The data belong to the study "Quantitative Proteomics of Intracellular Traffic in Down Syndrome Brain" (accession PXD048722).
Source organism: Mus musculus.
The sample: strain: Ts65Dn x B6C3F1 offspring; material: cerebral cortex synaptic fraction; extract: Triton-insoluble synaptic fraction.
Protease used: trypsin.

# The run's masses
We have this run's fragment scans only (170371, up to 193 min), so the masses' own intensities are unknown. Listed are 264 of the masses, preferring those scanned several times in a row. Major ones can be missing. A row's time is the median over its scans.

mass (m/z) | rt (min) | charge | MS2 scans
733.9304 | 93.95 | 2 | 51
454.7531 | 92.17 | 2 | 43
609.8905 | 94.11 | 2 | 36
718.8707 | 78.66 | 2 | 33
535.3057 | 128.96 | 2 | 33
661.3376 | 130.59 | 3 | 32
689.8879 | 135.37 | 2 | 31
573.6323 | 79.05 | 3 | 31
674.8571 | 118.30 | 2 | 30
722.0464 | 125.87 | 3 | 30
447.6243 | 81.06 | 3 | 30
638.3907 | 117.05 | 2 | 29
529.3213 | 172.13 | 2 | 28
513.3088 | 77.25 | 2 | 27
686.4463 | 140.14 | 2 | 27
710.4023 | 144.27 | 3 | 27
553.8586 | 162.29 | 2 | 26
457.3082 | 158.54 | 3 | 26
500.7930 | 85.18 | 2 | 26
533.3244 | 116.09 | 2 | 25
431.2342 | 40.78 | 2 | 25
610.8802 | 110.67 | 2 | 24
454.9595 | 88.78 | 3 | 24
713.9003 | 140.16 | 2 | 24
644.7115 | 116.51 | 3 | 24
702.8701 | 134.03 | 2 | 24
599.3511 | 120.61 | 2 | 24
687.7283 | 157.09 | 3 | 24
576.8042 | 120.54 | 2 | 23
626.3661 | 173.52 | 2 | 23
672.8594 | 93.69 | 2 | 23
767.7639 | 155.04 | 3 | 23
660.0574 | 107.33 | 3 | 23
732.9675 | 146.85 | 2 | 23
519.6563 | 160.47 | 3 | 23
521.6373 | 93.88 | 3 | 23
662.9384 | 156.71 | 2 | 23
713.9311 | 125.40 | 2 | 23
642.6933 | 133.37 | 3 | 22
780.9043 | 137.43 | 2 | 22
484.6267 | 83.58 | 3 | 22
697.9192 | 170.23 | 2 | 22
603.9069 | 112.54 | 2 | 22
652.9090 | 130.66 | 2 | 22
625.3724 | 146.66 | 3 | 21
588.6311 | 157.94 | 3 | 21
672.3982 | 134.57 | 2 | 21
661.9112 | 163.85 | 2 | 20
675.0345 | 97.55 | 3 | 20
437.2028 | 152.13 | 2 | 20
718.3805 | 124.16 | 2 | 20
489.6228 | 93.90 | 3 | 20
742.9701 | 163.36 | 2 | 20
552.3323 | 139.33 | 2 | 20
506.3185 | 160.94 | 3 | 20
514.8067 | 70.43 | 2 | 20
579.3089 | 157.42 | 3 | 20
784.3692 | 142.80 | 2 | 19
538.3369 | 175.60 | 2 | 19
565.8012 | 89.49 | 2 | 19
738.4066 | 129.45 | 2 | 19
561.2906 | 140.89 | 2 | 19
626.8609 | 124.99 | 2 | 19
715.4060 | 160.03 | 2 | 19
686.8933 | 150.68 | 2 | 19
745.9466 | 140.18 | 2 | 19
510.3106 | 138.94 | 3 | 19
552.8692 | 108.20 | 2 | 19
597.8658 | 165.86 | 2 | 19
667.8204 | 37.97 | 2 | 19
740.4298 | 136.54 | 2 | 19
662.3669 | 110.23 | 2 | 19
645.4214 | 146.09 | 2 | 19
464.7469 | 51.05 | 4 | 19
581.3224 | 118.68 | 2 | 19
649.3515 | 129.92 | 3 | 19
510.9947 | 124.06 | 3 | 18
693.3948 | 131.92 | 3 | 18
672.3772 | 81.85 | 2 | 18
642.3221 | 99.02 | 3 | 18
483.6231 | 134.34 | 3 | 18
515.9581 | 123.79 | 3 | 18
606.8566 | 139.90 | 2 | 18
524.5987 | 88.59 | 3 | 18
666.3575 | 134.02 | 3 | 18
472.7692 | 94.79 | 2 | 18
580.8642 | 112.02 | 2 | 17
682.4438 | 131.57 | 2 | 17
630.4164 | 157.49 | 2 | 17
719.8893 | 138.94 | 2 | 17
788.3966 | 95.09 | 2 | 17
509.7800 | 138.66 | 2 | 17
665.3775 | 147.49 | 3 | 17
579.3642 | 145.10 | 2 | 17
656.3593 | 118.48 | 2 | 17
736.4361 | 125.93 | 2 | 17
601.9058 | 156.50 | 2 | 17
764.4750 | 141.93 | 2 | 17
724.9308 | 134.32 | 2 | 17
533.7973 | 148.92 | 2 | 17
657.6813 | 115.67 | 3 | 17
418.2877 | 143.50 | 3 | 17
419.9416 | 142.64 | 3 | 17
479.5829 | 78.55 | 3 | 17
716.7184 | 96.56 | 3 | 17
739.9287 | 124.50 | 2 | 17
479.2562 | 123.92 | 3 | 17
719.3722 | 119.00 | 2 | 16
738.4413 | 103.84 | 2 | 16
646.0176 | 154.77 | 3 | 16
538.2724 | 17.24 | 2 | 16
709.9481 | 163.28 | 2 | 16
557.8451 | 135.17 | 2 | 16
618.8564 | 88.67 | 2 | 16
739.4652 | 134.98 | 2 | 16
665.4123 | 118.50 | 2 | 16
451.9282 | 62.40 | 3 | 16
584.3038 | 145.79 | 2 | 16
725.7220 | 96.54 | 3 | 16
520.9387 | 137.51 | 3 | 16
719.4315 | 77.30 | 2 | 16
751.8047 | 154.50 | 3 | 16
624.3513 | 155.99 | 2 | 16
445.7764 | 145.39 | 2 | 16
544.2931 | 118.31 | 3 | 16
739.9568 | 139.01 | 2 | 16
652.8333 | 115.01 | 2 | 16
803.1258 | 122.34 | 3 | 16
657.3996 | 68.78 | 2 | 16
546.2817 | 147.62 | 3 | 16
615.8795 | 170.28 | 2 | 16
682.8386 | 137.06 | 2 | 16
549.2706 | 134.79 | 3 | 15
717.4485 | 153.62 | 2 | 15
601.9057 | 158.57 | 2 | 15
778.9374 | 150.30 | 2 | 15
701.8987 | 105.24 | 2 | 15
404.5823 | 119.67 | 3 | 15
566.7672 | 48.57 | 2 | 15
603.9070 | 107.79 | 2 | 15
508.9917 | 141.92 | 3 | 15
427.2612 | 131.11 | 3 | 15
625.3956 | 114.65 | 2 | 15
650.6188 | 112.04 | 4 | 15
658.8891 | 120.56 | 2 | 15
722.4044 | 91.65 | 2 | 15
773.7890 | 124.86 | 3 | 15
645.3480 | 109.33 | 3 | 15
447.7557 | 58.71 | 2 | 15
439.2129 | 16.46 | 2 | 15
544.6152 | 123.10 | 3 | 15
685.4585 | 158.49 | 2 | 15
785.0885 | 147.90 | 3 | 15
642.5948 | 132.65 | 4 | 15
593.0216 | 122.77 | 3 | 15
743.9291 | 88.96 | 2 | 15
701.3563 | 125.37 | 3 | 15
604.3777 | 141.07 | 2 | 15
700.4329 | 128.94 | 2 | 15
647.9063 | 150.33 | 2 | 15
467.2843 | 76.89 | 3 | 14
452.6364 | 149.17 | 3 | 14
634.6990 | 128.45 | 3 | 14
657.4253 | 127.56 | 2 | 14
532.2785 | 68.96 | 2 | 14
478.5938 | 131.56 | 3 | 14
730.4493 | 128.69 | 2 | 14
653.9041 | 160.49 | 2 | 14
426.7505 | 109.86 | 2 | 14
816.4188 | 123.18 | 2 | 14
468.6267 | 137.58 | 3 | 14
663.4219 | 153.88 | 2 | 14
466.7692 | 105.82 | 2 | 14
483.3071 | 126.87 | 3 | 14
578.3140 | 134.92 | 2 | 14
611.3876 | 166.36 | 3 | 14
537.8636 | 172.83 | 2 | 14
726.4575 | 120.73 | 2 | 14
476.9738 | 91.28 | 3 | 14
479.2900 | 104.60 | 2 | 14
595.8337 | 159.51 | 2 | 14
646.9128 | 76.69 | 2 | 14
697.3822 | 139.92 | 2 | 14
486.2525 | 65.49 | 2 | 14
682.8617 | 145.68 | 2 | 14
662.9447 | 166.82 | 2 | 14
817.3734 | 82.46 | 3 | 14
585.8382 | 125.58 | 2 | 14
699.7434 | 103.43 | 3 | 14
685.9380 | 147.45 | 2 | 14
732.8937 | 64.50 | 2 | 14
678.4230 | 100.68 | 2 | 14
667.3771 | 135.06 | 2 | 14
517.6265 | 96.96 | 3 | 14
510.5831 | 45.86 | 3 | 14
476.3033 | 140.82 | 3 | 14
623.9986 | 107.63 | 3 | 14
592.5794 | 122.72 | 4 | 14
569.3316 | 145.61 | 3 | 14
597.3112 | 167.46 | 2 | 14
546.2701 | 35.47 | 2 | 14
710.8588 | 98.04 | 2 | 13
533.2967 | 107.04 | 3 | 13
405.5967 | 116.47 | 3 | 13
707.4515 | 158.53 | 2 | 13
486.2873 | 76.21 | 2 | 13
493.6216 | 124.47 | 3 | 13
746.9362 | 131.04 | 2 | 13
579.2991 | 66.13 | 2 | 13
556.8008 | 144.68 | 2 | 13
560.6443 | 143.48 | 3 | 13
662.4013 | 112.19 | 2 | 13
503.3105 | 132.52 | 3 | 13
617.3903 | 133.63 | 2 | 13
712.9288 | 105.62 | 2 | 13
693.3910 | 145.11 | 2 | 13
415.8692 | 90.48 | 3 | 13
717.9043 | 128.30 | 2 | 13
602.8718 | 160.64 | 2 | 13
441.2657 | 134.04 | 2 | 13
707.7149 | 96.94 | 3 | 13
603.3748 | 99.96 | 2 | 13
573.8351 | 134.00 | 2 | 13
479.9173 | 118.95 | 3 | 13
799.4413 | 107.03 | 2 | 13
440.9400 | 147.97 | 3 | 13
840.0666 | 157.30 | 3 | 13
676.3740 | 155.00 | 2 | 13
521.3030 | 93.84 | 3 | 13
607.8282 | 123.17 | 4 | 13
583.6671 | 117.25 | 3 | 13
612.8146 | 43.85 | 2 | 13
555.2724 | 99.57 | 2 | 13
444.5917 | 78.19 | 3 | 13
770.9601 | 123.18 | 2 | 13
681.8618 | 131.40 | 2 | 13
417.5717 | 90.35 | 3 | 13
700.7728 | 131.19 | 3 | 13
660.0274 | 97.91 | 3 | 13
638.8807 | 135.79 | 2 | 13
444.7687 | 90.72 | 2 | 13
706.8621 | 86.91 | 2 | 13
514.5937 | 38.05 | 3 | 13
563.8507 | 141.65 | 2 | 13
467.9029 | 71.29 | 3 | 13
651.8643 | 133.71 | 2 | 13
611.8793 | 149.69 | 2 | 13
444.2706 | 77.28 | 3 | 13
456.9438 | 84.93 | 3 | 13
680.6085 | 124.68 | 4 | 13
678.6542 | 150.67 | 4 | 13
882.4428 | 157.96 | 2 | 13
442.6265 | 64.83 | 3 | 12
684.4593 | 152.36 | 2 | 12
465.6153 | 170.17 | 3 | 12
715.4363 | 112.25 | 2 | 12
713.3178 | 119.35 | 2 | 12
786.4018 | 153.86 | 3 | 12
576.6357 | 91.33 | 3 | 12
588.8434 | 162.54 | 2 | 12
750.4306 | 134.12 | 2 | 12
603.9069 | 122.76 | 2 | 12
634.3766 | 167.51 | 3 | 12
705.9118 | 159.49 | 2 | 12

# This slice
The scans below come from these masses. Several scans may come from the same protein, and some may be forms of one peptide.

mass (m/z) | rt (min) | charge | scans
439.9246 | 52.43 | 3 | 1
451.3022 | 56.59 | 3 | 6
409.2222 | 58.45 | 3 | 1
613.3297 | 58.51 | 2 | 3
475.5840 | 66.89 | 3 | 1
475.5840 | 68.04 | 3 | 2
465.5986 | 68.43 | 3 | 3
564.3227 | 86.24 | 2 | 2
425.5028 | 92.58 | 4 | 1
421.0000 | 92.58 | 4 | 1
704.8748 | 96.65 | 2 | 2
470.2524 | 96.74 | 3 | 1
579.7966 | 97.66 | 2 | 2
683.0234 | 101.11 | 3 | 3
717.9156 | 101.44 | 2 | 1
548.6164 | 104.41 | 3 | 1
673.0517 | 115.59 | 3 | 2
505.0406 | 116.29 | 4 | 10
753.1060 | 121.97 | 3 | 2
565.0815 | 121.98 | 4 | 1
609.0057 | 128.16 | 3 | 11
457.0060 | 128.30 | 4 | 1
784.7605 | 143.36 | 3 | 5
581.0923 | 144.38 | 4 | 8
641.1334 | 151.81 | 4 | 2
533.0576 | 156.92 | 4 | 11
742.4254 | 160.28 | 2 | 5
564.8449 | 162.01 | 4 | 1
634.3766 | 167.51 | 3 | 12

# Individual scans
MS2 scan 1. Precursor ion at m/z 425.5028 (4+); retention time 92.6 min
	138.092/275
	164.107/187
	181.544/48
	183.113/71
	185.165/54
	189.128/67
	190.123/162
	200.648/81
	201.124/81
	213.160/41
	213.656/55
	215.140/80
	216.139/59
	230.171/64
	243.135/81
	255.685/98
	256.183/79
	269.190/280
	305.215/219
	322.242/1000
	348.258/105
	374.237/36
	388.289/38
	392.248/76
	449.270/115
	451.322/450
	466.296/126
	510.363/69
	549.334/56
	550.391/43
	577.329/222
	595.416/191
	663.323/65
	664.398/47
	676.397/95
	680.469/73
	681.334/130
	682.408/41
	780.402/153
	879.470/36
Fragment matches:
- 305.215: cleaved tag
- 392.248: b1
- 449.270: b2
- 451.322: y1
- 549.334: a3
- 577.329: b3
- 664.398: y4-H2O
- 676.397: b4
- 682.408: y4
Potential peptides:
1) (tmtpro)-SGQVLEVSGSK(tmtpro), 0.99
Source protein: V-type proton ATPase subunit B, brain isoform (Atp6v1b2, P62814)

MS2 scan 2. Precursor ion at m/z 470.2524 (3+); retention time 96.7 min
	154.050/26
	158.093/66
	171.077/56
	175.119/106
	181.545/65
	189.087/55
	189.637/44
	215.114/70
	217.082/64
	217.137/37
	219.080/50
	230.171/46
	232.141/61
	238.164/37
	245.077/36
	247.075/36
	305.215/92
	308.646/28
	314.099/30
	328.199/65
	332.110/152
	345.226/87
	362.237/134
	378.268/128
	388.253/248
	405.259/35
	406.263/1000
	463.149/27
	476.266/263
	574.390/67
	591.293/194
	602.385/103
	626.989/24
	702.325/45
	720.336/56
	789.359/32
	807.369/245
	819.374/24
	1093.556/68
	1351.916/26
Fragment matches:
- 158.093: y1-NH3
- 175.119: y1
- 189.087: int SE-CO
- 215.114: y2-NH3
- 217.082: int SE
- 219.080: int DM-CO
- 232.141: y2
- 245.077: int ED
- 247.075: int DM
- 305.215: cleaved tag
- 314.099: int SED-H2O
- 328.199: y3-NH3
- 332.110: int SED
- 345.226: y3
- 378.268: a1
- 406.263: b1
- 463.149: int SEDM
- 476.266: y4
- 574.390: a3
- 591.293: y5
- 602.385: b3
- 702.325: y6-H2O
- 720.336: y6
- 789.359: y7-H2O
- 807.369: y7
Potential peptides:
1) (tmtpro)-TPVSEDMLGR, 0.99
Source protein: V-type proton ATPase subunit B, brain isoform (Atp6v1b2, P62814) (or a close relative)

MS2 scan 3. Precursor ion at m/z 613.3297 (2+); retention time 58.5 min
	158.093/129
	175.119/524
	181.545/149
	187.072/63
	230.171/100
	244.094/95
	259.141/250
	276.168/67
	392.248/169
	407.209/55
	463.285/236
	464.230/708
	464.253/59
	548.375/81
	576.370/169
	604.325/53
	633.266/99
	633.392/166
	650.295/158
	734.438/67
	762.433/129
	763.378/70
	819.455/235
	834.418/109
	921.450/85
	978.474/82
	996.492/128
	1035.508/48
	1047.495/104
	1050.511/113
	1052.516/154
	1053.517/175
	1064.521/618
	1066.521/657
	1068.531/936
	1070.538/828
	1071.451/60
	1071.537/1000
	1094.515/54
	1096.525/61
Fragment matches:
- 158.093: y1-NH3
- 175.119: y1
- 244.094: int GEG
- 259.141: y2-NH3
- 276.168: y2
- 392.248: b1
- 407.209: y3
- 463.285: b2
- 464.230: y4
- 548.375: a3
- 576.370: b3
- 604.325: p-H2O++
- 633.266: y6-NH3
- 633.392: b4
- 650.295: y6
- 734.438: a5
- 762.433: b5
- 763.378: y7
- 819.455: b6
- 834.418: y8
Potential peptides:
1) (tmtpro)-SAIGEGMTR, 0.99
Source protein: V-type proton ATPase subunit B, brain isoform (Atp6v1b2, P62814) (or a close relative)

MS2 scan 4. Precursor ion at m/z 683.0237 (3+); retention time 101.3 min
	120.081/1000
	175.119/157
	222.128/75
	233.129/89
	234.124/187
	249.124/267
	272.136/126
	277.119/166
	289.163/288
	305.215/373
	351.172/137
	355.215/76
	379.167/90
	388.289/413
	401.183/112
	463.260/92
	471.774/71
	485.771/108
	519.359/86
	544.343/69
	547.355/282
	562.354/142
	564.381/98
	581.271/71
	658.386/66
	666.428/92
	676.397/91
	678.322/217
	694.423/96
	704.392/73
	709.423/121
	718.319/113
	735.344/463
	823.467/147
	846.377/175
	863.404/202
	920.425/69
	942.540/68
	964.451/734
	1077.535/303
Fragment matches:
- 120.081: immonium F
- 175.119: y1
- 249.124: a2
- 272.136: y2-NH3
- 277.119: b2
- 289.163: y2
- 305.215: cleaved tag
- 355.215: b3++
- 401.183: y3-NH3
- 485.771: b5++
- 519.359: int K(tmtpro)N-CO
- 544.343: int EK(tmtpro)-H2O
- 547.355: int K(tmtpro)N
- 562.354: int EK(tmtpro)
- 581.271: y4
- 658.386: int EK(tmtpro)N-H2O
- 676.397: int EK(tmtpro)N
- 678.322: y5
- 694.423: int K(tmtpro)NF
- 709.423: b3
- 718.319: y6-NH3
- 735.344: y6
- 823.467: b4
- 846.377: y7-NH3
- 863.404: y7
- 964.451: y8
- 1077.535: y9
Potential peptides:
1) FEK(tmtpro)NFITQGPYENR, 0.99
Source protein: V-type proton ATPase subunit B, brain isoform (Atp6v1b2, P62814) (or a close relative)

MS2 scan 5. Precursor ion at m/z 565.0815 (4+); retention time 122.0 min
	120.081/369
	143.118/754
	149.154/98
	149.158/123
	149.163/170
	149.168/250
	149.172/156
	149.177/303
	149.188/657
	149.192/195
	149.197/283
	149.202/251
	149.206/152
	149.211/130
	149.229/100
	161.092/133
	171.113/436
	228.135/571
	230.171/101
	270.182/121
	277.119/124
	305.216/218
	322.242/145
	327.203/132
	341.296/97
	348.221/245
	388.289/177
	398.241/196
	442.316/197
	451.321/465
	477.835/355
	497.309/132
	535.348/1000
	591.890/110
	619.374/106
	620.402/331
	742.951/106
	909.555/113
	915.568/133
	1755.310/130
Fragment matches:
- 120.081: immonium F
- 143.118: a2
- 171.113: b2
- 228.135: int VQ
- 270.182: b3
- 277.119: int FE
- 305.216: cleaved tag
- 327.203: int VVQ
- 398.241: b4
- 442.316: y2++
- 451.321: y1
- 477.835: y3++
- 497.309: b5
- 535.348: y4++
- 591.890: y5++
- 619.374: int DAK(tmtpro)
- 620.402: y6++
- 742.951: y9++
Potential peptides:
1) AVVQVFEGTSGIDAK(tmtpro)K(tmtpro), 0.99
Source protein: V-type proton ATPase subunit B, brain isoform (Atp6v1b2, P62814)

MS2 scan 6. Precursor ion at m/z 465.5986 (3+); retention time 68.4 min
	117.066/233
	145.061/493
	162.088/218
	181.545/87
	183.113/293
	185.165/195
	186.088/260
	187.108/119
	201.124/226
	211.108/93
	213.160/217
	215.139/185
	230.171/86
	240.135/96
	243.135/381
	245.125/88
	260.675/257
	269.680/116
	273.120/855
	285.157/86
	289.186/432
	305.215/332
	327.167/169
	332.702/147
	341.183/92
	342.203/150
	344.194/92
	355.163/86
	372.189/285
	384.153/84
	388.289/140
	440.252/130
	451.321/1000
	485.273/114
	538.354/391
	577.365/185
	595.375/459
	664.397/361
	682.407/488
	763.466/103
Compared with scan 1, the neutral mass is about 304.21 Da lighter. The peaks in common include scan 1's y1 and y4. Moved by the same mass: that scan's b2 to 145.061, b3 to 273.120, b4 to 372.189.
Fragment matches:
- 117.066: a2
- 145.061: b2
- 185.165: int VL-CO
- 186.088: int GQ
- 187.108: int VS
- 213.160: int VL
- 215.139: int LE-CO
- 243.135: int LE
- 245.125: a3
- 260.675: y2-H2O++
- 269.680: y2++
- 273.120: b3
- 285.157: int GQV
- 289.186: y3-H2O++
- 305.215: cleaved tag
- 332.702: y4-H2O++
- 342.203: int VLE
- 344.194: a4
- 355.163: b4-NH3
- 372.189: b4
- 451.321: y1
- 485.273: b5
- 538.354: y2
- 577.365: y3-H2O
- 595.375: y3
- 664.397: y4-H2O
- 682.407: y4
- 763.466: y5-H2O
Potential peptides:
1) SGQVLEVSGSK(tmtpro), 0.99
Source protein: V-type proton ATPase subunit B, brain isoform (Atp6v1b2, P62814)

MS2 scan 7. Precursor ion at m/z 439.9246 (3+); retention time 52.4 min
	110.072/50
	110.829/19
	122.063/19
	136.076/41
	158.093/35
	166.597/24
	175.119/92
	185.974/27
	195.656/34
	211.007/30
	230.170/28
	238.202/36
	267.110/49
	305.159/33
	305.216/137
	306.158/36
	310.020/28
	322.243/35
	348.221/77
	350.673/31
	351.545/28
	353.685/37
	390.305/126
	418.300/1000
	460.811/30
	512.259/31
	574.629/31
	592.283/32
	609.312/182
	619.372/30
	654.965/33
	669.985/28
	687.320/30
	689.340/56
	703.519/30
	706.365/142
Fragment matches:
- 110.072: immonium H
- 158.093: y1-NH3
- 175.119: y1
- 267.110: int HE
- 305.159: y5++
- 305.216: cleaved tag
- 306.158: int PAH
- 353.685: y6++
- 390.305: a1
- 418.300: b1
- 512.259: y4
- 592.283: y5-NH3
- 609.312: y5
- 689.340: y6-NH3
- 706.365: y6
Potential peptides:
1) (tmtpro)-IPPPPAHER, 0.99
Source protein: Isoform 12 of Potassium voltage-gated channel subfamily KQT member 2 (Kcnq2, Q9Z351-12) (or a close relative)

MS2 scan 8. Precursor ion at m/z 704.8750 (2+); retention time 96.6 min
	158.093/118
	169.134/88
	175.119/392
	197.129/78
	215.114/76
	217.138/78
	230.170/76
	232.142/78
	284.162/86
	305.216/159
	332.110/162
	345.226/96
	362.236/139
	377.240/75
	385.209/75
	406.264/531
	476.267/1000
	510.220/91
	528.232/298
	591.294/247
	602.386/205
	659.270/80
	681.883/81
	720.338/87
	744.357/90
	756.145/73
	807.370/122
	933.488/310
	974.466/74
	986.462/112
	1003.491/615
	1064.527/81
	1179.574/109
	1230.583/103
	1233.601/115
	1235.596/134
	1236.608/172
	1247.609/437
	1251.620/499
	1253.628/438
Same neutral mass as scan 2, in a different charge state and at about the same time. Recurring here: that scan's b3, y1, y2, y3, y4, y5, y6 and y7.
Fragment matches:
- 158.093: y1-NH3
- 169.134: int PV-CO
- 175.119: y1
- 197.129: int PV
- 215.114: y2-NH3
- 232.142: y2
- 284.162: int PVS
- 305.216: cleaved tag
- 332.110: int SED
- 345.226: y3
- 406.264: b1
- 476.267: y4
- 528.232: int PVSED
- 591.294: y5
- 602.386: b3
- 659.270: int PVSEDM
- 720.338: y6
- 807.370: y7
- 933.488: b6
- 986.462: y9-NH3
- 1003.491: y9
- 1064.527: b7
Potential peptides:
1) (tmtpro)-TPVSEDMLGR, 0.99
Source protein: V-type proton ATPase subunit B, brain isoform (Atp6v1b2, P62814) (or a close relative)

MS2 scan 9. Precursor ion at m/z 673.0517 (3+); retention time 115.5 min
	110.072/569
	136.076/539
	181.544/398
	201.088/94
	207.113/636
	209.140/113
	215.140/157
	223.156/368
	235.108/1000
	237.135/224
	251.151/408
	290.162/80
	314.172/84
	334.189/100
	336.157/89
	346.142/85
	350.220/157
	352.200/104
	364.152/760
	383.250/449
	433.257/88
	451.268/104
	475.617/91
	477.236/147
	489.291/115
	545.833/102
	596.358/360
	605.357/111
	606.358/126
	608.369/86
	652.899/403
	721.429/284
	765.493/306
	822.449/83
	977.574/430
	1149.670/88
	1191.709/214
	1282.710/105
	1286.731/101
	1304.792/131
Fragment matches:
- 110.072: immonium H
- 136.076: immonium Y
- 201.088: int AE
- 207.113: a2
- 209.140: int VH-CO
- 215.140: int LT
- 223.156: int HL-CO
- 235.108: b2
- 237.135: int VH
- 251.151: int HL
- 314.172: int AEI
- 334.189: int HLT-H2O
- 336.157: a3
- 346.142: b3-H2O
- 350.220: int IVH
- 352.200: int HLT
- 364.152: b3
- 383.250: y4++
- 451.268: int VHLT
- 477.236: b4
- 489.291: y6++
- 545.833: y7++
- 596.358: y8++
- 652.899: y9++
- 721.429: y10++
- 765.493: y4
- 977.574: y6
- 1191.709: y8
- 1304.792: y9
Potential peptides:
1) YAEIVHLTLPDGTK(tmtpro)R, 0.99
Source protein: V-type proton ATPase subunit B, brain isoform (Atp6v1b2, P62814)

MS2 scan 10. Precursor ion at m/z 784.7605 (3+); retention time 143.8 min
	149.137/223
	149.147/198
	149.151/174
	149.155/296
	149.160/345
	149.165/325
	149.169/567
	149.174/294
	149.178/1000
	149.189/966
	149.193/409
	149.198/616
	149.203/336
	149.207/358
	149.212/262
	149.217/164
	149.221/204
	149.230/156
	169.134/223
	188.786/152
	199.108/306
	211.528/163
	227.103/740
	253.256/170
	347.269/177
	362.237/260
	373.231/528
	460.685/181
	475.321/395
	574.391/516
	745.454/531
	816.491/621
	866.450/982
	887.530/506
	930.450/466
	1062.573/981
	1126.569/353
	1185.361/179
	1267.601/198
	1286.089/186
Fragment matches:
- 362.237: b1
- 475.321: b2
- 574.391: b3
- 745.454: b5
- 816.491: b6
- 866.450: y10-CH4SO
- 887.530: b7
- 930.450: y10
- 1062.573: y12-CH4SO
- 1126.569: y12
Potential peptides:
1) (tmtpro)-GIVNGAAPELPVPTGGPM(ox)AGAR, 0.90
Source protein: V-type proton ATPase subunit B, brain isoform (Atp6v1b2, P62814)

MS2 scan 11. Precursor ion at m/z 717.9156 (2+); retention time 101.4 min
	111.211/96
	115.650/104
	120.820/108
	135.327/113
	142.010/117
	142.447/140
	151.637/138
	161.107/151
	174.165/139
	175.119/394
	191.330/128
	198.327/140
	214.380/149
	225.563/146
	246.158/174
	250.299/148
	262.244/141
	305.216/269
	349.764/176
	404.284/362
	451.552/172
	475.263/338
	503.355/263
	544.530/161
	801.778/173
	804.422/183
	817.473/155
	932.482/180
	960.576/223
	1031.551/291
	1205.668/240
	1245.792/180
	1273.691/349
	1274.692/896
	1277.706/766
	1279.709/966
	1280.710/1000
Fragment matches:
- 175.119: y1
- 246.158: y2
- 305.216: cleaved tag
- 404.284: b1
- 475.263: y4
- 503.355: b2
- 804.422: y7
- 932.482: y8
- 960.576: b6
- 1031.551: y9
Potential peptides:
1) (tmtpro)-VVQSLEQTAR, 0.99
Source protein: Translin (Tsn, Q62348)

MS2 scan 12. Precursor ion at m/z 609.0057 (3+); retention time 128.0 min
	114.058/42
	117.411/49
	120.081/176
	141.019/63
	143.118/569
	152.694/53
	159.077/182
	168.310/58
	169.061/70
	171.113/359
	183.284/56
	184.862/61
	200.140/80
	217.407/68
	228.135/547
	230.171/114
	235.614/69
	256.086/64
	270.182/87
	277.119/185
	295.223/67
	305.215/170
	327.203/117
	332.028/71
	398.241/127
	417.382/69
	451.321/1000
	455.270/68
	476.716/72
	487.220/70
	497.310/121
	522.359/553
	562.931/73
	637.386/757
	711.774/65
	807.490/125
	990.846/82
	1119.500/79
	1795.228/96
Compared with scan 5, the neutral mass is about 432.30 Da lighter. The peaks in common include scan 5's b2, b3, b4, b5 and y1.
Fragment matches:
- 120.081: immonium F
- 143.118: a2
- 159.077: int GT
- 171.113: b2
- 200.140: int VQ-CO
- 228.135: int VQ
- 270.182: b3
- 277.119: int FE
- 305.215: cleaved tag
- 327.203: int VVQ
- 398.241: b4
- 451.321: y1
- 497.310: b5
- 522.359: y2
- 637.386: y3
- 807.490: y5
Potential peptides:
1) AVVQVFEGTSGIDAK(tmtpro), 0.99
Source protein: V-type proton ATPase subunit B, brain isoform (Atp6v1b2, P62814)

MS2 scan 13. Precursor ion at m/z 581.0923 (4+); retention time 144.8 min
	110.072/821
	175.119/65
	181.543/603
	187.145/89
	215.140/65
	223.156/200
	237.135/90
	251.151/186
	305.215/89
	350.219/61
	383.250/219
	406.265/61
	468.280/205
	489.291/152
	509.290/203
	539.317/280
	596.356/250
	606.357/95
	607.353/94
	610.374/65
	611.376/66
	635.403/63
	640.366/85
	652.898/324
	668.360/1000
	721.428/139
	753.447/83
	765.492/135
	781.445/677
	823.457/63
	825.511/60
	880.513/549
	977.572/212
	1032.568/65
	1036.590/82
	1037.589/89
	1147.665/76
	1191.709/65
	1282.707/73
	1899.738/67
Relative to scan 9, the neutral mass is about 304.21 Da heavier. Shared peaks include scan 9's y4, y4++, y6, y6++, y8, y8++ and y9++. Moved by the same mass: that scan's b2 to 539.317, b3 to 668.360, b4 to 781.445.
Fragment matches:
- 110.072: immonium H
- 175.119: y1
- 187.145: int LT-CO
- 215.140: int LT
- 223.156: int HL-CO
- 237.135: int VH
- 251.151: int HL
- 305.215: cleaved tag
- 350.219: int IVH
- 383.250: y4++
- 468.280: b1
- 489.291: y6++
- 509.290: b6++
- 539.317: b2
- 596.356: y8++
- 607.353: b8-H2O++
- 640.366: a3
- 652.898: y9++
- 668.360: b3
- 721.428: b10++
- 753.447: a4
- 765.492: y4
- 781.445: b4
- 880.513: b5
- 977.572: y6
- 1191.709: y8
Potential peptides:
1) (tmtpro)-YAEIVHLTLPDGTK(tmtpro)R, 0.99
Source protein: V-type proton ATPase subunit B, brain isoform (Atp6v1b2, P62814)

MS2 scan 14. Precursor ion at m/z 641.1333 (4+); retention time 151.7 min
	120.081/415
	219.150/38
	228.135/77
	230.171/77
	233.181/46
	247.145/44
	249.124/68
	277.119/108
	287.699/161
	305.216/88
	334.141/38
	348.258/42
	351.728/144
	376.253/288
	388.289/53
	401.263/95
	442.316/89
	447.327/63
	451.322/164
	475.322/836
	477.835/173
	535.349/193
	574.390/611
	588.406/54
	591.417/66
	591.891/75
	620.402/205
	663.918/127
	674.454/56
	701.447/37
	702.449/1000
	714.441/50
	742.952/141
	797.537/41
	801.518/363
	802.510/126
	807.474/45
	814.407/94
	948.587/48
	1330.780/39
Against scan 5, this peptide measures about 304.21 Da heavier. The peaks in common include that scan's y1, y2++, y3++, y4++, y5++, y6++ and y9++. Shifted by that mass: that scan's b2 to 475.322, b3 to 574.390, b4 to 702.449, b5 to 801.518.
Fragment matches:
- 120.081: immonium F
- 219.150: int VF-CO
- 228.135: int VQ
- 247.145: int VF
- 249.124: int FE-CO
- 277.119: int FE
- 305.216: cleaved tag
- 334.141: int FEG
- 348.258: a1
- 376.253: b1
- 442.316: y2++
- 447.327: a2
- 451.322: y1
- 475.322: b2
- 477.835: y3++
- 535.349: y4++
- 574.390: b3
- 591.891: y5++
- 620.402: y6++
- 663.918: y7++
- 674.454: a4
- 702.449: b4
- 714.441: y8++
- 742.952: y9++
- 801.518: b5
- 807.474: y10++
- 948.587: b6
Potential peptides:
1) (tmtpro)-AVVQVFEGTSGIDAK(tmtpro)K(tmtpro), 0.99
Source protein: V-type proton ATPase subunit B, brain isoform (Atp6v1b2, P62814)

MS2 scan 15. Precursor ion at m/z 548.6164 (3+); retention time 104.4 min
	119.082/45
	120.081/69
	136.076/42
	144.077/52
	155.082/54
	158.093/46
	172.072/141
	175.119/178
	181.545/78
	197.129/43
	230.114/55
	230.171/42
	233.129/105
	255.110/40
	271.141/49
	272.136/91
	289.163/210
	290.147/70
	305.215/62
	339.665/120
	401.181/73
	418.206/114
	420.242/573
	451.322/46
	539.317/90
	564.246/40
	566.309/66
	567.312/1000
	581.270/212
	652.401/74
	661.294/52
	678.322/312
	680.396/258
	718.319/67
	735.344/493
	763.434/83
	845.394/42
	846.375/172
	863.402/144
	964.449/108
Compared with scan 4, the neutral mass is about 403.22 Da lighter. The peaks in common include that scan's y1, y2, y4, y5, y6, y7 and y8. Shifted by that mass: that scan's b4 to 420.242 (b1 here).
Fragment matches:
- 120.081: immonium F
- 136.076: immonium Y
- 155.082: int GP
- 158.093: y1-NH3
- 175.119: y1
- 230.114: int TQ
- 272.136: y2-NH3
- 289.163: y2
- 305.215: cleaved tag
- 339.665: y5++
- 401.181: y3-NH3
- 418.206: y3
- 420.242: b1
- 539.317: a2
- 564.246: y4-NH3
- 567.312: b2
- 581.270: y4
- 652.401: a3
- 661.294: y5-NH3
- 678.322: y5
- 680.396: b3
- 718.319: y6-NH3
- 735.344: y6
- 763.434: b4-H2O
- 845.394: y7-H2O
- 846.375: y7-NH3
- 863.402: y7
- 964.449: y8
Potential peptides:
1) (tmtpro)-N(deam)FITQGPYENR, 0.99
Source protein: V-type proton ATPase subunit B, brain isoform (Atp6v1b2, P62814) (or a close relative)

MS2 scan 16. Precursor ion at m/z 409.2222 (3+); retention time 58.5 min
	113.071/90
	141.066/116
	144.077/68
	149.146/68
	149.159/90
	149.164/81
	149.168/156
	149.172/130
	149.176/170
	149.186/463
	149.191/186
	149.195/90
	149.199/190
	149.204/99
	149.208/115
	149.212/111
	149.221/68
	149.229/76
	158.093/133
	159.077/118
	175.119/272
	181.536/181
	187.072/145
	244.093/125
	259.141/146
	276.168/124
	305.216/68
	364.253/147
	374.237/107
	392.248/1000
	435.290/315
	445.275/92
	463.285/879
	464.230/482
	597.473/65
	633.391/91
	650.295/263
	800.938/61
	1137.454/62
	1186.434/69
The same neutral mass as scan 3, at another charge and at about the same time. Shared peaks include that scan's b1, b2, b4, y1, y2, y4 and y6.
Fragment matches:
- 158.093: y1-NH3
- 159.077: int GE-CO
- 175.119: y1
- 187.072: int GE
- 244.093: int GEG
- 259.141: y2-NH3
- 276.168: y2
- 305.216: cleaved tag
- 364.253: a1
- 392.248: b1
- 435.290: a2
- 445.275: b2-H2O
- 463.285: b2
- 464.230: y4
- 633.391: b4
- 650.295: y6
Potential peptides:
1) (tmtpro)-SAIGEGMTR, 0.99
Source protein: V-type proton ATPase subunit B, brain isoform (Atp6v1b2, P62814) (or a close relative)

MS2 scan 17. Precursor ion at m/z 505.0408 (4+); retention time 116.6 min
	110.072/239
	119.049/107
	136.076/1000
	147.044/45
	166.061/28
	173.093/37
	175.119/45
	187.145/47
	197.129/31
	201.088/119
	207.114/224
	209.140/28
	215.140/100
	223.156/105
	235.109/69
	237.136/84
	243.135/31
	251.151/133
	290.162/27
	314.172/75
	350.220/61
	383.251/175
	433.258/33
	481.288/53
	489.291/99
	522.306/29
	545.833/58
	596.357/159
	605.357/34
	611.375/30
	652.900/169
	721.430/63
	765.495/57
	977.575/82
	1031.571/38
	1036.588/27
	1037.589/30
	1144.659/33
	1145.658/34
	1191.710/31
The same neutral mass as scan 9, in a different charge state. The peaks in common include that scan's y4++, y6, y6++, y7++, y8, y8++, y9++ and y10++.
Fragment matches:
- 110.072: immonium H
- 136.076: immonium Y
- 173.093: int AE-CO
- 175.119: y1
- 187.145: int LT-CO
- 197.129: int LT-H2O
- 201.088: int AE
- 207.114: a2
- 209.140: int VH-CO
- 215.140: int LT
- 223.156: int HL-CO
- 235.109: b2
- 237.136: int VH
- 243.135: int EI
- 251.151: int HL
- 314.172: int AEI
- 350.220: int IVH
- 383.251: y4++
- 481.288: y10+++
- 489.291: y6++
- 545.833: y7++
- 596.357: y8++
- 652.900: y9++
- 721.430: y10++
- 765.495: y4
- 977.575: y6
- 1191.710: y8
Potential peptides:
1) YAEIVHLTLPDGTK(tmtpro)R, 0.99
Source protein: V-type proton ATPase subunit B, brain isoform (Atp6v1b2, P62814)

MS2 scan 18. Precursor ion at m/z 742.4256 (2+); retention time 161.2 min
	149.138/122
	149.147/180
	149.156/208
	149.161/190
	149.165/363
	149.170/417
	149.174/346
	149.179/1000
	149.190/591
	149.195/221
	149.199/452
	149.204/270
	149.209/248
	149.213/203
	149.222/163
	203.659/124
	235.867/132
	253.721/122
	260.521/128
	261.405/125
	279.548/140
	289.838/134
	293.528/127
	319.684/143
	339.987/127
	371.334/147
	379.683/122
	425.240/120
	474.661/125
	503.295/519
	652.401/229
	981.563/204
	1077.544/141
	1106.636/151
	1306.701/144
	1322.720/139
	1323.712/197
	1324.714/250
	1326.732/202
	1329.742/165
Fragment matches:
- 503.295: y5
- 652.401: b3
- 981.563: b6
Potential peptides:
1) (tmtpro)-SFLLTDLASGR, 0.60
2) another sequence or form, 0.40
Source protein: Leucine-rich repeat and fibronectin type-III domain-containing protein 3 (Lrfn3, Q8BLY3), if the peptide is right

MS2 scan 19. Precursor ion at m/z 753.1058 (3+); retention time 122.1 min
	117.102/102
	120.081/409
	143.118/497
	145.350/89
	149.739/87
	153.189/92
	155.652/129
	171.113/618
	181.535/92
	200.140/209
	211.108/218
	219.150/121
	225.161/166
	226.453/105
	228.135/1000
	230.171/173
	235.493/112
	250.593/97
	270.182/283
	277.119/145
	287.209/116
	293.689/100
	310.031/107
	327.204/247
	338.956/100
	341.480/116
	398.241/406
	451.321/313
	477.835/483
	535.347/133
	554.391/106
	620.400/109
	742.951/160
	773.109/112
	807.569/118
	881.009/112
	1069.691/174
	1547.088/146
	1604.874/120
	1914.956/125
Same neutral mass as scan 5, in a different charge state and at about the same time. The peaks in common include scan 5's b2, b3, b4, y1, y3++, y4++, y6++ and y9++.
Fragment matches:
- 120.081: immonium F
- 143.118: a2
- 171.113: b2
- 200.140: int VQ-CO
- 228.135: int VQ
- 270.182: b3
- 277.119: int FE
- 327.204: int VVQ
- 398.241: b4
- 451.321: y1
- 477.835: y3++
- 535.347: y4++
- 620.400: y6++
- 742.951: y9++
- 881.009: y11++
- 1069.691: y4
Potential peptides:
1) AVVQVFEGTSGIDAK(tmtpro)K(tmtpro), 0.99
Source protein: V-type proton ATPase subunit B, brain isoform (Atp6v1b2, P62814)

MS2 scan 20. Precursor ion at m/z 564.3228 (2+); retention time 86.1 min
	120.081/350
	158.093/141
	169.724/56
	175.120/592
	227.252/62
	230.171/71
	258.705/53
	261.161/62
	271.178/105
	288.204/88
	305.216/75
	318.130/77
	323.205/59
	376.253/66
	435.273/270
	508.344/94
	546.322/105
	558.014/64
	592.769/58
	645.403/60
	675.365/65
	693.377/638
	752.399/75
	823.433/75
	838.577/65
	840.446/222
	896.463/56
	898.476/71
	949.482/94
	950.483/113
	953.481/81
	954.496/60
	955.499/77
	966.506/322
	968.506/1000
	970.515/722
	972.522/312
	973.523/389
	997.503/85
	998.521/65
Fragment matches:
- 120.081: immonium F
- 158.093: y1-NH3
- 175.120: y1
- 271.178: y2-NH3
- 288.204: y2
- 305.216: cleaved tag
- 318.130: int STE
- 376.253: b1
- 435.273: y3
- 546.322: b3-H2O
- 675.365: b4-H2O
- 693.377: b4
- 752.399: y6
- 840.446: b5
Potential peptides:
1) (tmtpro)-ASTEFLR, 0.90
Source protein: Isoform 12 of Potassium voltage-gated channel subfamily KQT member 2 (Kcnq2, Q9Z351-12) (or a close relative)

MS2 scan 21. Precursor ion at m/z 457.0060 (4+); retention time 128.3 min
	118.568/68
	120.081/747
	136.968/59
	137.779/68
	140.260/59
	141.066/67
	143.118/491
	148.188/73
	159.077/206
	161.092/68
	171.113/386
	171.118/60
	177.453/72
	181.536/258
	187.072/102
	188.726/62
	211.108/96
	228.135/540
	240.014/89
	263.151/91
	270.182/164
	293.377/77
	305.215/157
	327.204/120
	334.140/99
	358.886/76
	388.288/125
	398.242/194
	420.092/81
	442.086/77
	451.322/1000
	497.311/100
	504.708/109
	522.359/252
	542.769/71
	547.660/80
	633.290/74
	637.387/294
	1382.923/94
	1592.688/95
Same neutral mass as scan 12, in a different charge state and at about the same time. The peaks in common include that scan's b2, b3, b4, b5, y1, y2 and y3.
Fragment matches:
- 120.081: immonium F
- 141.066: int GT-H2O
- 143.118: a2
- 159.077: int GT
- 171.113: b2
- 187.072: int EG
- 228.135: int VQ
- 270.182: b3
- 305.215: cleaved tag
- 327.204: int VVQ
- 334.140: int FEG
- 398.242: b4
- 451.322: y1
- 497.311: b5
- 522.359: y2
- 637.387: y3
Potential peptides:
1) AVVQVFEGTSGIDAK(tmtpro), 0.99
Source protein: V-type proton ATPase subunit B, brain isoform (Atp6v1b2, P62814)

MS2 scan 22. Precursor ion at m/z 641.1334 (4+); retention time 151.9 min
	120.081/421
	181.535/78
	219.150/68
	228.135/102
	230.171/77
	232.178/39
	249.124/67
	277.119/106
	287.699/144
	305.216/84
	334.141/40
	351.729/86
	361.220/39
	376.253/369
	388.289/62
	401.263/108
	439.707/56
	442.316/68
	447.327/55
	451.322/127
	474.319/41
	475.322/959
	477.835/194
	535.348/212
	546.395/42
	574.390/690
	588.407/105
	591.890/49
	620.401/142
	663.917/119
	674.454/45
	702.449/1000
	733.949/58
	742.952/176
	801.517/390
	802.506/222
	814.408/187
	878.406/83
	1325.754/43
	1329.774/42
The same precursor as scan 14 and at about the same time. Recurring here: scan 14's y1, y2++, y3++, y4++, y5++, y6++, y7++ and y9++.
Fragment matches:
- 120.081: immonium F
- 228.135: int VQ
- 249.124: int FE-CO
- 277.119: int FE
- 305.216: cleaved tag
- 334.141: int FEG
- 376.253: b1
- 442.316: y2++
- 447.327: a2
- 451.322: y1
- 475.322: b2
- 477.835: y3++
- 535.348: y4++
- 546.395: a3
- 574.390: b3
- 591.890: y5++
- 620.401: y6++
- 663.917: y7++
- 674.454: a4
- 702.449: b4
- 733.949: y9-H2O++
- 742.952: y9++
- 801.517: b5
Potential peptides:
1) (tmtpro)-AVVQVFEGTSGIDAK(tmtpro)K(tmtpro), 0.99
Source protein: V-type proton ATPase subunit B, brain isoform (Atp6v1b2, P62814)

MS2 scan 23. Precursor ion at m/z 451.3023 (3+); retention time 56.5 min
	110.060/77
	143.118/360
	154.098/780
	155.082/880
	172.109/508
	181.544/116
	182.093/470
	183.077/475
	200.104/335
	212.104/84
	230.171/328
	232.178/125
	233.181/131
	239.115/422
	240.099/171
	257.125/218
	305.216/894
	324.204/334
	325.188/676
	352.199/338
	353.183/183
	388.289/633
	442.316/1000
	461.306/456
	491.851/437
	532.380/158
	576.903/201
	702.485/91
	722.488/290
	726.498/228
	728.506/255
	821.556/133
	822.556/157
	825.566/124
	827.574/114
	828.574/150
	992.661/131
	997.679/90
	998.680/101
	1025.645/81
Fragment matches:
- 172.109: a2
- 182.093: b2-H2O
- 183.077: b2-NH3
- 200.104: b2
- 239.115: b3-H2O
- 240.099: b3-NH3
- 257.125: b3
- 305.216: cleaved tag
- 352.199: b4-H2O
- 353.183: b4-NH3
- 442.316: y2++
- 491.851: y3++
- 576.903: y5++
- 702.485: int GLVK(tmtpro)
Potential peptides:
1) QAGLVK(tmtpro)K(tmtpro), 0.95
Source protein: V-type proton ATPase subunit B, brain isoform (Atp6v1b2, P62814) (or a close relative)

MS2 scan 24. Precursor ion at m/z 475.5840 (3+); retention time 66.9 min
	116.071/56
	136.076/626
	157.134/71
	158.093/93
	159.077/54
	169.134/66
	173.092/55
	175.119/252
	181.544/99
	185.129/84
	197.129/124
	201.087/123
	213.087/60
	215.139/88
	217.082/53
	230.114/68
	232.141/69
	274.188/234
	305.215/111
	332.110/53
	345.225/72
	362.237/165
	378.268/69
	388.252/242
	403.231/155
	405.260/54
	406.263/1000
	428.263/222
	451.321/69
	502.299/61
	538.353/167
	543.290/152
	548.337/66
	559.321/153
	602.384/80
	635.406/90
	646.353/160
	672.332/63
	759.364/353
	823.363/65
Relative to scan 8, this peptide measures about 15.99 Da heavier. Recurring here: that scan's b1, b3, y1, y2 and y3. Moved by the same mass: that scan's y7 to 823.363.
Fragment matches:
- 158.093: y1-NH3
- 175.119: y1
- 232.141: y2
- 305.215: cleaved tag
- 332.110: int SED
- 345.225: y3
- 378.268: a1
- 406.263: b1
- 428.263: y4-CH4SO
- 543.290: y5-CH4SO
- 602.384: b3
- 672.332: y6-CH4SO
- 759.364: y7-CH4SO
- 823.363: y7
Potential peptides:
1) (tmtpro)-TPVSEDM(ox)LGR, 0.99
Source protein: V-type proton ATPase subunit B, brain isoform (Atp6v1b2, P62814) (or a close relative)

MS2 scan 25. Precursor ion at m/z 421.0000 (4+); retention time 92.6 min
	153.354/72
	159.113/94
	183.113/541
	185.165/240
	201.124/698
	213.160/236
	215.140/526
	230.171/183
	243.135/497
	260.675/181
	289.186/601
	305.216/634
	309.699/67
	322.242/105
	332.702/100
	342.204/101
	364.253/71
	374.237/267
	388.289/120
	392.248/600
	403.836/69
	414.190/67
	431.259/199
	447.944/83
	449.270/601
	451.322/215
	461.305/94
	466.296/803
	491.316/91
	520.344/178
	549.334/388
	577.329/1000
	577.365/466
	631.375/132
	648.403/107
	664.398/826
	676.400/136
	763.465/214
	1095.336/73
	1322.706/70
Compared with scan 1, this peptide measures about 18.01 Da lighter. Recurring here: that scan's b1, b2, b3, b4 and y1. Moved by the same mass: that scan's y4 to 664.398.
Fragment matches:
- 185.165: int VL-CO
- 213.160: int VL
- 215.140: int LE-CO
- 243.135: int LE
- 260.675: y2++
- 289.186: y3++
- 305.216: cleaved tag
- 332.702: y4++
- 342.204: int VLE
- 364.253: a1
- 392.248: b1
- 431.259: b2-H2O
- 449.270: b2
- 451.322: y1
- 520.344: y2
- 549.334: a3
- 577.329: b3
- 577.365: y3
- 648.403: a4
- 664.398: y4
- 676.400: b4
- 763.465: y5
Potential peptides:
1) (tmtpro)-SGQVLEVSGS(-h2o)K(tmtpro), 0.90
Source protein: V-type proton ATPase subunit B, brain isoform (Atp6v1b2, P62814)

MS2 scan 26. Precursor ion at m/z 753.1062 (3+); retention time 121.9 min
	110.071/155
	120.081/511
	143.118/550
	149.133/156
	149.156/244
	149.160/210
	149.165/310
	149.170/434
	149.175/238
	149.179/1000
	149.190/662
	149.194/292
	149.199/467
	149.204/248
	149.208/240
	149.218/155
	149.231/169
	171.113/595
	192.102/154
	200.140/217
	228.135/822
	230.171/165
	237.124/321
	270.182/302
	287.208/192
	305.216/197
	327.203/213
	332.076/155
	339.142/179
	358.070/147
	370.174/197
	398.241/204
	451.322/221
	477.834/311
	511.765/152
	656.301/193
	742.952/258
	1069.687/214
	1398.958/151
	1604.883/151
The same neutral mass as scan 5, at another charge and at about the same time. The peaks in common include that scan's b2, b3, b4, y1, y3++ and y9++.
Fragment matches:
- 120.081: immonium F
- 143.118: a2
- 171.113: b2
- 270.182: b3
- 305.216: cleaved tag
- 327.203: int VVQ
- 398.241: b4
- 451.322: y1
- 477.834: y3++
- 742.952: y9++
- 1069.687: y4
Potential peptides:
1) AVVQVFEGTSGIDAK(tmtpro)K(tmtpro), 0.90
Source protein: V-type proton ATPase subunit B, brain isoform (Atp6v1b2, P62814)

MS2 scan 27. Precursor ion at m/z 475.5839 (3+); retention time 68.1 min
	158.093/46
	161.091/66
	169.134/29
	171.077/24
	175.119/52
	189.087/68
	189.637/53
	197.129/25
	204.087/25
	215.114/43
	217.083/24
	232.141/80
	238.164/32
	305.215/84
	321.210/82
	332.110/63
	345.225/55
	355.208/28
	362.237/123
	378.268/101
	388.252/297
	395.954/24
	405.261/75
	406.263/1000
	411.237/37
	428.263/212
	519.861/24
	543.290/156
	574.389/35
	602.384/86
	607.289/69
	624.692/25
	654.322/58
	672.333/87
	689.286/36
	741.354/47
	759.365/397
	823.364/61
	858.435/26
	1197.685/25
Same precursor as scan 24. The peaks in common include scan 24's b1, b3, y1, y2, y3 and y7.
Fragment matches:
- 158.093: y1-NH3
- 169.134: int PV-CO
- 175.119: y1
- 189.087: int SE-CO
- 197.129: int PV
- 215.114: y2-NH3
- 217.083: int SE
- 232.141: y2
- 305.215: cleaved tag
- 332.110: int SED
- 345.225: y3
- 378.268: a1
- 406.263: b1
- 428.263: y4-CH4SO
- 543.290: y5-CH4SO
- 574.389: a3
- 602.384: b3
- 607.289: y5
- 672.333: y6-CH4SO
- 759.365: y7-CH4SO
- 823.364: y7
- 858.435: y8-CH4SO
Potential peptides:
1) (tmtpro)-TPVSEDM(ox)LGR, 0.99
Source protein: V-type proton ATPase subunit B, brain isoform (Atp6v1b2, P62814) (or a close relative)

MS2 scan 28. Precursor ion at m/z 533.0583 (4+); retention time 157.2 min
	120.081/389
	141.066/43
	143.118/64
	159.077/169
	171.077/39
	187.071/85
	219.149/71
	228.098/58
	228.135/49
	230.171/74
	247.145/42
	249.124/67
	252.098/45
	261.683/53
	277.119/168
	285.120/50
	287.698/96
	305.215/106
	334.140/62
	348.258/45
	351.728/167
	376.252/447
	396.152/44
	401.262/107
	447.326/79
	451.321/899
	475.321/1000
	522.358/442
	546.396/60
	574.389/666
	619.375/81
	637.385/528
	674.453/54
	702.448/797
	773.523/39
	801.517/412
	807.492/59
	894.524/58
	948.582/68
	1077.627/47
Compared with scan 12, this peptide measures about 304.21 Da heavier. Recurring here: scan 12's y1, y2, y3 and y5. Moved by the same mass: scan 12's b2 to 475.321, b3 to 574.389, b4 to 702.448, b5 to 801.517.
Fragment matches:
- 120.081: immonium F
- 141.066: int GT-H2O
- 159.077: int GT
- 187.071: int EG
- 219.149: int VF-CO
- 228.135: int VQ
- 247.145: int VF
- 249.124: int FE-CO
- 261.683: y2++
- 277.119: int FE
- 305.215: cleaved tag
- 334.140: int FEG
- 348.258: a1
- 376.252: b1
- 447.326: a2
- 451.321: y1
- 475.321: b2
- 522.358: y2
- 546.396: a3
- 574.389: b3
- 619.375: y3-H2O
- 637.385: y3
- 674.453: a4
- 702.448: b4
- 773.523: a5
- 801.517: b5
- 807.492: y5
- 894.524: y6
- 948.582: b6
- 1077.627: b7
Potential peptides:
1) (tmtpro)-AVVQVFEGTSGIDAK(tmtpro), 0.99
Source protein: V-type proton ATPase subunit B, brain isoform (Atp6v1b2, P62814)

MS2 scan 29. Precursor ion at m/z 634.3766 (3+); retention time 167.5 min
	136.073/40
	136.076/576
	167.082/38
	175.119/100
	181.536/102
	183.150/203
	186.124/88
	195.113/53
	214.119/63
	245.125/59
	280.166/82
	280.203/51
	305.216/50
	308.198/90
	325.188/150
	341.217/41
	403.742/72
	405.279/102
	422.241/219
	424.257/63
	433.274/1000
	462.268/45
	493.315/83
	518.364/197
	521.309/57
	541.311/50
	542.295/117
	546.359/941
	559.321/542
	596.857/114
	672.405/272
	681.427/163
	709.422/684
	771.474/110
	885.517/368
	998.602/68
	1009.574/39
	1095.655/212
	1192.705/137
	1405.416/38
Fragment matches:
- 136.076: immonium Y
- 175.119: y1
- 186.124: int NV-CO
- 195.113: int PP
- 214.119: int NV
- 245.125: y2-NH3
- 280.166: y5++
- 305.216: cleaved tag
- 308.198: int PPI
- 325.188: int PIN
- 405.279: a1
- 422.241: int PPIN
- 424.257: int PINV
- 433.274: b1
- 462.268: y4
- 518.364: a2
- 521.309: int PPINV
- 541.311: y5-H2O
- 542.295: y5-NH3
- 546.359: b2
- 559.321: y5
- 596.857: y11++
- 672.405: y6
- 681.427: a3
- 709.422: b3
- 771.474: y7
- 885.517: y8
- 998.602: y9
- 1095.655: y10
- 1192.705: y11
Potential peptides:
1) (tmtpro)-QIYPPINVLPSLSR, 0.99
Source protein: V-type proton ATPase subunit B, brain isoform (Atp6v1b2, P62814)

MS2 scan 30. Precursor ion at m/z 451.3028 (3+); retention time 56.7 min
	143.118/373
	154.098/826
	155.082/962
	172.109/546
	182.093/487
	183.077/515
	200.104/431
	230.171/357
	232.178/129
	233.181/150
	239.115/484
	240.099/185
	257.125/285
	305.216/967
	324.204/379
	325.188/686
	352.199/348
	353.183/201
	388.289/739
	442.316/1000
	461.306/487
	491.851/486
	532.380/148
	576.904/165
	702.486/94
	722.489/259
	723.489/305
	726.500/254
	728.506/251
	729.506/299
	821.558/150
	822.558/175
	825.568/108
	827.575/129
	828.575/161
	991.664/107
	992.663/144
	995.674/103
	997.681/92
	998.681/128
Same precursor as scan 23 and at about the same time. The peaks in common include scan 23's b2, b3, y2++, y3++ and y5++.
Fragment matches:
- 172.109: a2
- 182.093: b2-H2O
- 183.077: b2-NH3
- 200.104: b2
- 239.115: b3-H2O
- 240.099: b3-NH3
- 257.125: b3
- 305.216: cleaved tag
- 352.199: b4-H2O
- 353.183: b4-NH3
- 442.316: y2++
- 491.851: y3++
- 576.904: y5++
- 702.486: int GLVK(tmtpro)
Potential peptides:
1) QAGLVK(tmtpro)K(tmtpro), 0.98
Source protein: V-type proton ATPase subunit B, brain isoform (Atp6v1b2, P62814) (or a close relative)

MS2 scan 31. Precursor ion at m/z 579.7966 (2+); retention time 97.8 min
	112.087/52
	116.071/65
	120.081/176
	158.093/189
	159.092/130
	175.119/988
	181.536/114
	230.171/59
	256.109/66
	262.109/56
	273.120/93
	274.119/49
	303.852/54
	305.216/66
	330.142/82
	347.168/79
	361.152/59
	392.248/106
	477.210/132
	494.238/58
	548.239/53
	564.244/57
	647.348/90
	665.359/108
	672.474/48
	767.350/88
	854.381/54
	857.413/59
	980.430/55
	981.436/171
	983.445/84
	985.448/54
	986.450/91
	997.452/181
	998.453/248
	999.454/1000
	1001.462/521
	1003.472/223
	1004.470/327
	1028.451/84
Fragment matches:
- 112.087: immonium R-NH3
- 120.081: immonium F
- 158.093: y1-NH3
- 159.092: immonium W
- 175.119: y1
- 273.120: y2-NH3
- 305.216: cleaved tag
- 330.142: y3-NH3
- 347.168: y3
- 392.248: b1
- 477.210: y4-NH3
- 494.238: y4
- 564.244: y5-NH3
- 647.348: b3-H2O
- 665.359: b3
- 767.350: y6
Potential peptides:
1) (tmtpro)-SWSFGDR, 0.50
2) another sequence or form, 0.50
Source protein: Isoform 12 of Potassium voltage-gated channel subfamily KQT member 2 (Kcnq2, Q9Z351-12) (or a close relative), if the peptide is right

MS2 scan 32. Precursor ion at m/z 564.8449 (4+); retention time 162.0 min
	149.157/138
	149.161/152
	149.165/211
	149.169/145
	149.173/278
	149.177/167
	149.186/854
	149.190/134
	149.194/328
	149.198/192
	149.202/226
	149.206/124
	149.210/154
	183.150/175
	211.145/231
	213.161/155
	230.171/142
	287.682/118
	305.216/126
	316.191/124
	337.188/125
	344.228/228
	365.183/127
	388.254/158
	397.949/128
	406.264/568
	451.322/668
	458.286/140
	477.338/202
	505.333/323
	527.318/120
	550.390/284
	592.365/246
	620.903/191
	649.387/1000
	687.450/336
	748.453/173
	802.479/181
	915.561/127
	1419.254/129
Fragment matches:
- 183.150: int PL-CO
- 211.145: int PL
- 213.161: int LV
- 305.216: cleaved tag
- 344.228: y3++
- 406.264: b1
- 451.322: y1
- 458.286: y5++
- 477.338: a2
- 505.333: b2
- 550.390: y2
- 592.365: b3
- 620.903: y8++
- 649.387: b4
- 687.450: y3
- 748.453: b5
- 802.479: y4
- 915.561: y5
Potential peptides:
1) (tmtpro)-TVSGVNGPLVILDHVK(tmtpro), 0.99
Source protein: V-type proton ATPase subunit B, brain isoform (Atp6v1b2, P62814)

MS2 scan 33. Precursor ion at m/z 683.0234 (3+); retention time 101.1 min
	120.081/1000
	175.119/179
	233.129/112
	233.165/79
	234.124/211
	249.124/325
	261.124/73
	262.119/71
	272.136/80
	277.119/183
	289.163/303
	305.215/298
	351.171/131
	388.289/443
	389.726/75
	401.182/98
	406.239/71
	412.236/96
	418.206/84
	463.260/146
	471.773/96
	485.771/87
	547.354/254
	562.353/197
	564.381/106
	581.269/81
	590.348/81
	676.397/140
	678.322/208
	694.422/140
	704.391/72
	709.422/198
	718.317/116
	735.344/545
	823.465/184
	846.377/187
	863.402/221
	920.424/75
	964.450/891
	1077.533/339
Same precursor as scan 4 and at about the same time. The peaks in common include scan 4's y1, y2, y4, y5, y6, y7, y8 and y9.
Fragment matches:
- 120.081: immonium F
- 175.119: y1
- 233.129: int PY-CO
- 234.124: int NF-CO
- 249.124: a2
- 261.124: int PY
- 262.119: int NF
- 272.136: y2-NH3
- 277.119: b2
- 289.163: y2
- 305.215: cleaved tag
- 401.182: y3-NH3
- 412.236: b4++
- 418.206: y3
- 485.771: b5++
- 547.354: int K(tmtpro)N
- 562.353: int EK(tmtpro)
- 581.269: y4
- 676.397: int EK(tmtpro)N
- 678.322: y5
- 694.422: int K(tmtpro)NF
- 709.422: b3
- 718.317: y6-NH3
- 735.344: y6
- 823.465: b4
- 846.377: y7-NH3
- 863.402: y7
- 964.450: y8
- 1077.533: y9
Potential peptides:
1) FEK(tmtpro)NFITQGPYENR, 0.99
Source protein: V-type proton ATPase subunit B, brain isoform (Atp6v1b2, P62814) (or a close relative)

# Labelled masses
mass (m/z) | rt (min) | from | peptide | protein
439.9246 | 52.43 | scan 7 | (tmtpro)-IPPPPAHER | Kcnq2 (or a close relative)
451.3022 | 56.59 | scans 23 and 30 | QAGLVK(tmtpro)K(tmtpro) | Atp6v1b2 (or a close relative)
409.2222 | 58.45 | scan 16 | (tmtpro)-SAIGEGMTR | Atp6v1b2 (or a close relative)
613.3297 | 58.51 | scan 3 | (tmtpro)-SAIGEGMTR | Atp6v1b2 (or a close relative)
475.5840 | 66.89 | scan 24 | (tmtpro)-TPVSEDM(ox)LGR | Atp6v1b2 (or a close relative)
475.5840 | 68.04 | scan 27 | (tmtpro)-TPVSEDM(ox)LGR | Atp6v1b2 (or a close relative)
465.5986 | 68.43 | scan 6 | SGQVLEVSGSK(tmtpro) | Atp6v1b2
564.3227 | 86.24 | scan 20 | (tmtpro)-ASTEFLR | Kcnq2 (or a close relative)
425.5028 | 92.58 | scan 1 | (tmtpro)-SGQVLEVSGSK(tmtpro) | Atp6v1b2
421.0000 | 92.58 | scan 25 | (tmtpro)-SGQVLEVSGS(-h2o)K(tmtpro) | Atp6v1b2
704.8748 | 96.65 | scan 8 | (tmtpro)-TPVSEDMLGR | Atp6v1b2 (or a close relative)
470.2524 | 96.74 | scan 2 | (tmtpro)-TPVSEDMLGR | Atp6v1b2 (or a close relative)
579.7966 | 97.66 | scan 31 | (tmtpro)-SWSFGDR (only a guess) | Kcnq2 (or a close relative), if the peptide is right
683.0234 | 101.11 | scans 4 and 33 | FEK(tmtpro)NFITQGPYENR | Atp6v1b2 (or a close relative)
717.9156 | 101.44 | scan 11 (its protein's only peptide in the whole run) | (tmtpro)-VVQSLEQTAR | Tsn (rests on one peptide)
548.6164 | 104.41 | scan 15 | (tmtpro)-N(deam)FITQGPYENR | Atp6v1b2 (or a close relative)
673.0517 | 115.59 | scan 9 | YAEIVHLTLPDGTK(tmtpro)R | Atp6v1b2
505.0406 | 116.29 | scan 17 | YAEIVHLTLPDGTK(tmtpro)R | Atp6v1b2
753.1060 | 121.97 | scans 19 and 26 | AVVQVFEGTSGIDAK(tmtpro)K(tmtpro) | Atp6v1b2
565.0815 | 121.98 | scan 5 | AVVQVFEGTSGIDAK(tmtpro)K(tmtpro) | Atp6v1b2
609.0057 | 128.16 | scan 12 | AVVQVFEGTSGIDAK(tmtpro) | Atp6v1b2
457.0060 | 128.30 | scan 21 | AVVQVFEGTSGIDAK(tmtpro) | Atp6v1b2
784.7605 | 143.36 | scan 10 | (tmtpro)-GIVNGAAPELPVPTGGPM(ox)AGAR | Atp6v1b2
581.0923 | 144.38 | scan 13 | (tmtpro)-YAEIVHLTLPDGTK(tmtpro)R | Atp6v1b2
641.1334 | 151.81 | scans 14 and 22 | (tmtpro)-AVVQVFEGTSGIDAK(tmtpro)K(tmtpro) | Atp6v1b2
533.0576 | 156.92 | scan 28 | (tmtpro)-AVVQVFEGTSGIDAK(tmtpro) | Atp6v1b2
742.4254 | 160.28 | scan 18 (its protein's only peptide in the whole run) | (tmtpro)-SFLLTDLASGR (uncertain) | Lrfn3, if the peptide is right (rests on one peptide)
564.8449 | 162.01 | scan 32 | (tmtpro)-TVSGVNGPLVILDHVK(tmtpro) | Atp6v1b2
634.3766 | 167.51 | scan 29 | (tmtpro)-QIYPPINVLPSLSR | Atp6v1b2

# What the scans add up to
- Scans 1, 2, 3, 4, 5, 6, 8, 9, 10, 12, 13, 14, 15, 16, 17, 19, 21, 22, 23, 24, 25, 26, 27, 28, 29, 30, 32 and 33: 12 peptides of V-type proton ATPase subunit B, brain isoform (Atp6v1b2, P62814). These scans cover residues 8-29, 49-64, 68-109, 121-130, 209-215, 387-400, 404-412 and 458-471 of its 511 residues. 5 of the peptides could also come from a close relative.
- Scans 7 and 20: 2 peptides of Isoform 12 of Potassium voltage-gated channel subfamily KQT member 2 (Kcnq2, Q9Z351-12). These scans cover residues 740-748 and 759-765 of its 870 residues. Each could also come from a close relative. Scan 31 may belong here too.